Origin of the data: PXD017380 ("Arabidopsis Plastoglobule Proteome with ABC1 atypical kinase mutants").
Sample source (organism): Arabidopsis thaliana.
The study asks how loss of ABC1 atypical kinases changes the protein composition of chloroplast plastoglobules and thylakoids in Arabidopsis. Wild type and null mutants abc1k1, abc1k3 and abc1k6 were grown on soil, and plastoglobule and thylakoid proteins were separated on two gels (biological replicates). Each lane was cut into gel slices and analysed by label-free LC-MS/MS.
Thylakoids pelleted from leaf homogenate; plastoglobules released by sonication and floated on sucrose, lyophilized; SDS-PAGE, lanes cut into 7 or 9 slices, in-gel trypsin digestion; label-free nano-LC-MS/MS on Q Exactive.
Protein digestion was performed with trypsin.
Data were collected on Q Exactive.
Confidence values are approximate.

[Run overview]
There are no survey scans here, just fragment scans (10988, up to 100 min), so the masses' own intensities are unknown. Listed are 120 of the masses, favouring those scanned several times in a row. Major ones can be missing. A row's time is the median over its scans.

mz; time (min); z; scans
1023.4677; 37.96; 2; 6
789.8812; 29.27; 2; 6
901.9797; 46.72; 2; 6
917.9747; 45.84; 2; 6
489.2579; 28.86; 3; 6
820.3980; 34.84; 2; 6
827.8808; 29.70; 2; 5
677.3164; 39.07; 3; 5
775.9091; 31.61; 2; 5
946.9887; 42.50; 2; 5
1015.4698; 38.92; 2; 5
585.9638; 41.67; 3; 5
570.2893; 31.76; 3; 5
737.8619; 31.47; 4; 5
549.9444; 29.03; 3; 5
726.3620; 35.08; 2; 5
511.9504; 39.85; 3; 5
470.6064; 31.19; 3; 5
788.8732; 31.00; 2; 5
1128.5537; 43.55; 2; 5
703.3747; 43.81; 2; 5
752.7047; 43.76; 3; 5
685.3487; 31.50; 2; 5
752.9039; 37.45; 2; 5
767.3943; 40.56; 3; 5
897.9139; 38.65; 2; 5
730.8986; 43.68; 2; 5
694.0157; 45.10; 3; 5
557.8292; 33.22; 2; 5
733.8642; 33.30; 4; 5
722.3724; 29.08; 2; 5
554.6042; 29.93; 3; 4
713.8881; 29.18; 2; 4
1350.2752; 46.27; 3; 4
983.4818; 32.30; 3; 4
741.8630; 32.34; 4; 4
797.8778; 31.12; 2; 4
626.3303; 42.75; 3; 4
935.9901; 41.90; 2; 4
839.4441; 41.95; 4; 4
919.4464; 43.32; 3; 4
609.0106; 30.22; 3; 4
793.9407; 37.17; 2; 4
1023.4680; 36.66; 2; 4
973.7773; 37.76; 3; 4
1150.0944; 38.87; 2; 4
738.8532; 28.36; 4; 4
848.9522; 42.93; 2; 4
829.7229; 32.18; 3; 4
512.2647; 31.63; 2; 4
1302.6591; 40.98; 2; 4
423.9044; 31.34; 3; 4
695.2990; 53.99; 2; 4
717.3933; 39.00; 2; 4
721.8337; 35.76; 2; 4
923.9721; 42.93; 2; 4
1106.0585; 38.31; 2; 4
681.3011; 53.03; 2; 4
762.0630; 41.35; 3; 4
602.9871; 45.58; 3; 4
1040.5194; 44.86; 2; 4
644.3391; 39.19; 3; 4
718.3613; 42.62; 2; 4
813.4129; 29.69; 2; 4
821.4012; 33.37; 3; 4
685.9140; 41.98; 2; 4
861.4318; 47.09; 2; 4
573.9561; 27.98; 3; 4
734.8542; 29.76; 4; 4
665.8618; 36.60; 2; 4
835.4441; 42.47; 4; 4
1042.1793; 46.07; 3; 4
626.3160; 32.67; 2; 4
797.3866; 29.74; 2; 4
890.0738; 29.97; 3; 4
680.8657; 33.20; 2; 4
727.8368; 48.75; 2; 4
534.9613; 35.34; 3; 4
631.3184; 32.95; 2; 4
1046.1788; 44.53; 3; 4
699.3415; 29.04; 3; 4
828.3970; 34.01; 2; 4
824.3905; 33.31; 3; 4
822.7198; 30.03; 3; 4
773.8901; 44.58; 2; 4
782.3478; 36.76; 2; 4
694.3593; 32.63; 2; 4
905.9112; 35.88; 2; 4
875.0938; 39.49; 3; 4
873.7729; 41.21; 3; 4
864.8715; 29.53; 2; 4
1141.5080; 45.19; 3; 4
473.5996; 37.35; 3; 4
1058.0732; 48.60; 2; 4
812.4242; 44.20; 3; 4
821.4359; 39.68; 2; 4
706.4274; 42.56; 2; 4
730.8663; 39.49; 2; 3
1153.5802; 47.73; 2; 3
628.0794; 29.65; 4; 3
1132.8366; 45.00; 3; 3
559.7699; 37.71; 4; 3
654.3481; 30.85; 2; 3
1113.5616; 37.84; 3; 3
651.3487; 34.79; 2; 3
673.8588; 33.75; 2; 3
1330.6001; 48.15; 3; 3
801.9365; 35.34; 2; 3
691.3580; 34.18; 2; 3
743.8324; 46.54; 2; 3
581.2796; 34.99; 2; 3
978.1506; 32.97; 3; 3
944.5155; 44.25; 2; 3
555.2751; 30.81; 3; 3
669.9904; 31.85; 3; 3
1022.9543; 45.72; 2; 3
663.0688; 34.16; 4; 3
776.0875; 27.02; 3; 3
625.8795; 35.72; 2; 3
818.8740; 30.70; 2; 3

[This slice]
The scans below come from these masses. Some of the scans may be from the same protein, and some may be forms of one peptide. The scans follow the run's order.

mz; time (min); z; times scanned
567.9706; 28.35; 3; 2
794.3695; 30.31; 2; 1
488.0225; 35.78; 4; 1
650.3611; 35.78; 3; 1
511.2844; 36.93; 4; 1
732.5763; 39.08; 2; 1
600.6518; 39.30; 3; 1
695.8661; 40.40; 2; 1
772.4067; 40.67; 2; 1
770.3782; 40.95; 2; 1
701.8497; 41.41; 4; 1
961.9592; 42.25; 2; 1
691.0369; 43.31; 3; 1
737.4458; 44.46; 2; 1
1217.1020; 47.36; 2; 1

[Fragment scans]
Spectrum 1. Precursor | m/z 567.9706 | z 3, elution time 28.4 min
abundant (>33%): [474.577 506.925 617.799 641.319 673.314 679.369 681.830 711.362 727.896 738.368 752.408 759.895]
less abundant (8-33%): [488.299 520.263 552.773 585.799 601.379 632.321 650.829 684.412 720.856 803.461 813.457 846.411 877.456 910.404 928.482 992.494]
Assigned peaks: y4 488.299, y5 +I 601.379, y7 +EM[Oxidation] 877.456, y8 +D 992.494, y10^2+ +NQ 617.799, y11^2+ +Q 681.830, y12^2+ +I 738.368, y7-CH4SO 813.457, y10-CH4SO^2+ 585.799, y11-NH3^2+ 673.314
Plausible peptides:
* LLIQNQDEM[Oxidation]IK[Carbamidomethyl]AGR (prob. 0.75)
* anything else (prob. 0.25)
Source protein: ADP,ATP carrier protein 1, mitochondrial (AAC1, P31167) (or a close relative), if the peptide is right

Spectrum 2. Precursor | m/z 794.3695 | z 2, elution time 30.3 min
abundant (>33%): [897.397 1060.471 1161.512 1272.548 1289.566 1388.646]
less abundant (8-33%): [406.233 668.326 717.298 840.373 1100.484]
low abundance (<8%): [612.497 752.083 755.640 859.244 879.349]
Assigned peaks: y4 406.233, y6 +FD 668.326, y8 +GD 840.373, y9 +G 897.397, y10 +Y 1060.471, y11 +T 1161.512, y12 +Q 1289.566, y13 +V 1388.646, y12-NH3 1272.548
Plausible peptides:
* AQVQTYGGDFDSATK (prob. 0.99)
Source protein: Uncharacterized protein T22P11_180 (T22P11_180, Q9LZ43)

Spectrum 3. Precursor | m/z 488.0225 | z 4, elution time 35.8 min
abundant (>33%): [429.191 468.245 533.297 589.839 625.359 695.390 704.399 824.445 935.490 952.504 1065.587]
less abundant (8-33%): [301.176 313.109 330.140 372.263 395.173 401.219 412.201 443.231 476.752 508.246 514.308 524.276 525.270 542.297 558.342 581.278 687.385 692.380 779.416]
Assigned peaks: y3 +KPK 372.263, y4 +W 558.342, y5 +E 687.385, y6 +H 824.445, y7 +Q 952.504, y7^2+ 476.752, y8 +I 1065.587, y8^2+ 533.297, y9^2+ +L 589.839, y10^2+ +A 625.359, y12^2+ +AS 704.399, b6 542.297, y7-NH3 935.490, y7-NH3^2+ 468.245, y12-H2O^2+ 695.390, b6-NH3 525.270, internal NSAG 330.140
Plausible peptides:
* VNSAGIASALIQHEWKPK (prob. 0.99)
Source protein: Mitochondrial outer membrane protein porin 1 (VDAC1, Q9SRH5)

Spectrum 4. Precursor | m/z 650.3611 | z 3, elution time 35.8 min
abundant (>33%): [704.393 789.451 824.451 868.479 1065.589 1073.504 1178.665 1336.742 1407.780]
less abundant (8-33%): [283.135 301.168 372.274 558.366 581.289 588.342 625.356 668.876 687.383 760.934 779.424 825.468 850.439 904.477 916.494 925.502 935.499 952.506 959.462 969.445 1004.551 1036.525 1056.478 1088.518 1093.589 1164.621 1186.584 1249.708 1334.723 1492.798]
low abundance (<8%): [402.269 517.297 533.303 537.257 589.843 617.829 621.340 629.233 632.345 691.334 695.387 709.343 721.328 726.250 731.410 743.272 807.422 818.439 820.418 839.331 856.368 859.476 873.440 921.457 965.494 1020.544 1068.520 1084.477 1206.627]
Same neutral mass as scan 3, at another charge and at about the same time. Shared peaks include scan 3's y5, y6, y7, y8, y8^2+, y9^2+, y10^2+ and y12^2+.
Assigned peaks: y5 687.383, y6 +H 824.451, y7 +Q 952.506, y8 +I 1065.589, y8^2+ 533.303, y9 +L 1178.665, y9^2+ 589.843, y10 +A 1249.708, y10^2+ 625.356, y11 +S 1336.742, y11^2+ 668.876, y12 +A 1407.780, y12^2+ 704.393, y13^2+ +I 760.934, y14^2+ +G 789.451, y16^2+ +SA 868.479, y17^2+ +N 925.502, y6-NH3 807.422, y12-H2O^2+ 695.387, y16-H2O^2+ 859.476, y17-H2O^2+ 916.494
Plausible peptides:
* VNSAGIASALIQHEWKPK (prob. 0.99)
Source protein: Mitochondrial outer membrane protein porin 1 (VDAC1, Q9SRH5)

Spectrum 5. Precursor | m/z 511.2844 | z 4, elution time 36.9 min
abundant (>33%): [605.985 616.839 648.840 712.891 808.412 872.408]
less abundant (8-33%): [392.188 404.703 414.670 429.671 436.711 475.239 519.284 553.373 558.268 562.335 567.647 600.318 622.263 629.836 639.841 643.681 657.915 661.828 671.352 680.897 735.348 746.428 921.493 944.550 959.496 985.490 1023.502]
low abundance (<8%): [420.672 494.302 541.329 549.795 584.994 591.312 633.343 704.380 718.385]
Assigned peaks: y5 622.263, y6 +I 735.348, y7 +H 872.408, y7^2+ 436.711, y8 +I 985.490, y9^2+ +L 549.795, y10^2+ +T 600.318, y11^2+ +P 648.840, y12^2+ +K 712.891, y14^3+ +YI 567.647, y15^3+ +D 605.985, y16^3+ +L 643.681, b8 944.550, y5-CH4SO 558.268, y6-CH4SO 671.352, y7-CH4SO 808.412, y8-CH4SO 921.493, y10-H2O^2+ 591.312, y11-CH4SO^2+ 616.839, y11-H2O^2+ 639.841, y12-NH3^2+ 704.380, internal PTLIH 562.335
Plausible peptides:
* LLDYIKPTLIHIM[Oxidation]ENGR (prob. 0.99)
Source protein: ABC transporter I family member 6, chloroplastic (ABCI6, Q9CAF5)

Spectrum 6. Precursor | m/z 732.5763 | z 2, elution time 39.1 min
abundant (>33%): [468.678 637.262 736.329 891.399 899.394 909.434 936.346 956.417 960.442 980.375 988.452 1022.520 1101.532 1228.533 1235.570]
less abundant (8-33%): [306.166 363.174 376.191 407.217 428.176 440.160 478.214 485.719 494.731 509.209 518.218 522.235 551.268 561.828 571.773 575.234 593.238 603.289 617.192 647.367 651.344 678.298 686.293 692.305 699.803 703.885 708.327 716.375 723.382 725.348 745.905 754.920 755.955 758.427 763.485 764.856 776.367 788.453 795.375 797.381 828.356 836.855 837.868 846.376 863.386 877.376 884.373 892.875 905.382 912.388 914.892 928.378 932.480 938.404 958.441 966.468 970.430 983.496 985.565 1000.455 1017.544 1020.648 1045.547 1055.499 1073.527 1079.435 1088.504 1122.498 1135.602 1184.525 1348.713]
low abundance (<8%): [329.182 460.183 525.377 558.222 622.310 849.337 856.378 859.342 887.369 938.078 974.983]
Assigned peaks: none made
Plausible peptides: none found

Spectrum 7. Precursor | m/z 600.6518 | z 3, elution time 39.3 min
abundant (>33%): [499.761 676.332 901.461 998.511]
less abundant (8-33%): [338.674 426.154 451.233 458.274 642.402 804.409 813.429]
Assigned peaks: y5 676.332, y5^2+ 338.674, y7 +GA 804.409, y8 +P 901.461, y8^2+ 451.233, y9 +P 998.511, y9^2+ 499.761
Plausible peptides:
* EVLLSM[Oxidation]LPPGAPEQFR (prob. 0.90)
Source protein: Beta-carotene isomerase D27-like C-terminal domain-containing protein (C24_LOCUS5358, A0A5S9WS17)

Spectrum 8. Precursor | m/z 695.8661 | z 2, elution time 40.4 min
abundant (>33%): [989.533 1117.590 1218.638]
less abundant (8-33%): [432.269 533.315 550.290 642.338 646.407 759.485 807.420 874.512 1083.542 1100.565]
Assigned peaks: y3 +WVK 432.269, y4 +T 533.315, y5 +L 646.407, y6 +L 759.485, y7 +D 874.512, y8 +D 989.533, y9 +Q 1117.590, y10 +T 1218.638, y9-NH3 1100.565, y9-H2O^2+ 550.290
Plausible peptides:
* ATTQDDLLTWVK (prob. 0.99)
Source protein: Probable lactoylglutathione lyase, chloroplastic (At1g67280, Q8W593)

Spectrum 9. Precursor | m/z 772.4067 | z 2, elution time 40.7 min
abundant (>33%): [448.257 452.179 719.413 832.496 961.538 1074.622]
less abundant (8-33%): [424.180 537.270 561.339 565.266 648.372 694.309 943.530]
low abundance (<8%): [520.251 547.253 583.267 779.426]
Assigned peaks: y4 448.257, y5 +L 561.339, y6 +S 648.372, y7 +A 719.413, y8 +I 832.496, y9 +E 961.538, y10 +I 1074.622, y9-H2O 943.530, b4-H2O 452.179, b5-H2O 565.266, b6-H2O 694.309
Plausible peptides:
* EPNEIEIASLPGFK (prob. 0.99)
Source protein: Rhodanese-like/PpiC domain-containing protein 12, chloroplastic (At5g19370, Q93WI0)

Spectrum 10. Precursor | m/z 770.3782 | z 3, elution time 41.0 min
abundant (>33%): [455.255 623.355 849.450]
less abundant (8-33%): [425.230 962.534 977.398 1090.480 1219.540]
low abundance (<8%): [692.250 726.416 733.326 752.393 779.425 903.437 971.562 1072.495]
Assigned peaks: y4 455.255, y6 +PA 623.355, y7 +E 752.393, y8 +P 849.450, y8^2+ 425.230, y9 +L 962.534, b6 733.326, b8 +ED 977.398, b9 +L 1090.480, b10 +E 1219.540
Plausible peptides:
* VWFGNEEDLEQLPEPAPPNK (prob. 0.90)
Source protein: Nucleic acid-binding, OB-fold-like protein (F24G16.250, Q9M1X8)

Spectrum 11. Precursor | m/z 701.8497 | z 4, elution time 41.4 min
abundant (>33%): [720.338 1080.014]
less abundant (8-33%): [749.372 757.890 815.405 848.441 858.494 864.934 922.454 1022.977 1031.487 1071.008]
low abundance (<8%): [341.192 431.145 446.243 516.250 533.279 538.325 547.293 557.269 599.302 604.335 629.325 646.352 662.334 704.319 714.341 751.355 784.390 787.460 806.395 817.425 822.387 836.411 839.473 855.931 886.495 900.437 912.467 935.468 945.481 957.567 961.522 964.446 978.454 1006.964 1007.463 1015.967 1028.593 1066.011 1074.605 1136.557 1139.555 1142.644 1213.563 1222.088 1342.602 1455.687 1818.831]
Assigned peaks: y3 +HGK 341.192, y5 +SE 557.269, y7 +LF 817.425, y8 +Q 945.481, y13^2+ 757.890, y14^2+ +D 815.405, y15^2+ +V 864.934, y16^2+ +D 922.454, y17^2+ +W[Dioxidation] 1031.487, y18^2+ +P 1080.014, y18^3+ 720.338, y19^2+ +L 1136.557, y21^2+ +GN 1222.088, b6 646.352, y13-NH3^2+ 749.372, y14-H2O^2+ 806.395, y15-H2O^2+ 855.931, y17-NH3^2+ 1022.977, y18-H2O^2+ 1071.008, b5-NH3 516.250, b6-NH3 629.325
Plausible peptides:
* VYVGNLPW[Dioxidation]DVDNGRLEQLFSEHGK (prob. 0.90)
Source protein: 31 kDa ribonucleoprotein, chloroplastic (CP31A, Q04836)

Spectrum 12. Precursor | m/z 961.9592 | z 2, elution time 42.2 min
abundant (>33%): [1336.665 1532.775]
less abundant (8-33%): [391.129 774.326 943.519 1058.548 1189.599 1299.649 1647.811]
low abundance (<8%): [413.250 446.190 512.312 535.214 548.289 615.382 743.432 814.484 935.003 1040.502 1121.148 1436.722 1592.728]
Assigned peaks: y5 615.382, y6 +Q 743.432, y7 +A 814.484, y8 +E 943.519, y9 +D 1058.548, y10 +M 1189.599, y11 +F 1336.665, y13 +PV 1532.775, y14 +D 1647.811, b3 +M[Oxidation]QD 391.129
Plausible peptides:
* M[Oxidation]QDPVFMDEAQLIDVR (prob. 0.99)
Source protein: Rhodanese-like/PpiC domain-containing protein 12, chloroplastic (At5g19370, Q93WI0)

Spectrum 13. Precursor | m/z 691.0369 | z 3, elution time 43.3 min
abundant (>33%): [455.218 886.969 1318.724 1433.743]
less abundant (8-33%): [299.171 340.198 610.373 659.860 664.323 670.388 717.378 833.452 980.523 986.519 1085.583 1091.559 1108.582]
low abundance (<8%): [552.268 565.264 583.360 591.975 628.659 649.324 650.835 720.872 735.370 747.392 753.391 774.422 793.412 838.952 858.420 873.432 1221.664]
Assigned peaks: y5 583.360, y6 +S 670.388, y7 +Y 833.452, y8 +F 980.523, y9 +Q 1108.582, y10 +I 1221.664, y11 +P 1318.724, y11^2+ 659.860, y12 +D 1433.743, y12^2+ 717.378, y15^2+ +PEL 886.969, b3 +LGQ 299.171, b7 753.391, b10 +PIQ 1091.559, b7-H2O 735.370, internal PELD 455.218, internal PELDP 552.268
Plausible peptides:
* LGQPELDPIQFYSHLVSK (prob. 0.99)
Source protein: ABC transporter I family member 6, chloroplastic (ABCI6, Q9CAF5)

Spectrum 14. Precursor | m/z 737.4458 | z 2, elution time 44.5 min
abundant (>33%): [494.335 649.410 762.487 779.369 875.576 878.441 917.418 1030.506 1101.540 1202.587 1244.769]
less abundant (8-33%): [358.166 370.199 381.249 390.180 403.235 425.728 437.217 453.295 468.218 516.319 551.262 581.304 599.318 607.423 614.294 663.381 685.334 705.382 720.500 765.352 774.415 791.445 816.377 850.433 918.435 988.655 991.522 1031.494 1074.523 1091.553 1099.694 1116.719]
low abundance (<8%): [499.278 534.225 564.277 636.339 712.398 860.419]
Assigned peaks: y6 649.410, y7 +L 762.487, y8 +I 875.576, y9 +L 988.655, y10 +Q 1116.719, y12 +GA 1244.769, b4 358.166, b6 +QL 599.318, b7 +I 712.398, y10-NH3 1099.694, b5-H2O 468.218, b6-H2O 581.304, internal LPVA 381.249, internal PVALL 494.335
Plausible peptides:
* TQGAQLILPVALLH (prob. 0.90)
Source protein: Sodium/pyruvate cotransporter BASS2, chloroplastic (BASS2, Q1EBV7)

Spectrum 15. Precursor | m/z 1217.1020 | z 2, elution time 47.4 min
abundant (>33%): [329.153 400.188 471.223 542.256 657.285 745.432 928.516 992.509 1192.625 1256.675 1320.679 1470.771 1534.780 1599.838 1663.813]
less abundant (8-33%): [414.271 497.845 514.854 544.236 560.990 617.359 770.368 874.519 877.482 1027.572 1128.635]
Assigned peaks: y5 617.359, y7 +LM[Oxidation] 877.482, y8 +D 992.509, y10 +TV 1192.625, y11 +Q 1320.679, y13 +DV 1534.780, y14 +E 1663.813, b5 400.188, b6 +A 471.223, b7 +A 542.256, b8 +D 657.285, b9 +L 770.368, y8-CH4SO 928.516, y9-CH4SO 1027.572, y13-CH4SO 1470.771
Plausible peptides:
* [Acetyl]-ATGGAAADLEDVQTVDLM[Oxidation]SELLR (prob. 0.99)
Source protein: Adenylate kinase 4 (ADK1, O82514)

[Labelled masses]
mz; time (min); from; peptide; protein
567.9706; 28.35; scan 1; LLIQNQDEM[Oxidation]IK[Carbamidomethyl]AGR (uncertain); AAC1 (or a close relative), if the peptide is right
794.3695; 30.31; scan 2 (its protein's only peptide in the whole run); AQVQTYGGDFDSATK; Uncharacterized protein T22P11_180 (Q9LZ43) (rests on one peptide)
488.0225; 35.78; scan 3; VNSAGIASALIQHEWKPK; VDAC1
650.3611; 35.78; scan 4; VNSAGIASALIQHEWKPK; VDAC1
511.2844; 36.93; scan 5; LLDYIKPTLIHIM[Oxidation]ENGR; ABCI6
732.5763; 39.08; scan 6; unassigned; -
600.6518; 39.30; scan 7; EVLLSM[Oxidation]LPPGAPEQFR; Beta-carotene isomerase D27-like C-terminal domain-containing protein (A0A5S9WS17)
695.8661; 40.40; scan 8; ATTQDDLLTWVK; At1g67280
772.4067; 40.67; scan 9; EPNEIEIASLPGFK; At5g19370
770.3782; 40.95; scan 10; VWFGNEEDLEQLPEPAPPNK; F24G16.250
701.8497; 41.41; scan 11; VYVGNLPW[Dioxidation]DVDNGRLEQLFSEHGK; CP31A
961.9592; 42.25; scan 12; M[Oxidation]QDPVFMDEAQLIDVR; At5g19370
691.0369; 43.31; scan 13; LGQPELDPIQFYSHLVSK; ABCI6
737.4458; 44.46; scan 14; TQGAQLILPVALLH; BASS2
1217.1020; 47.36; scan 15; [Acetyl]-ATGGAAADLEDVQTVDLM[Oxidation]SELLR; ADK1

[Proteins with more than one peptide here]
- Scans 5 and 13: 2 peptides of ABC transporter I family member 6, chloroplastic (ABCI6, Q9CAF5). These scans cover residues 202-219 and 299-315 of its 338 residues.
- Scans 9 and 12: 2 peptides of Rhodanese-like/PpiC domain-containing protein 12, chloroplastic (At5g19370, Q93WI0). These scans cover residues 200-229 of its 299 residues.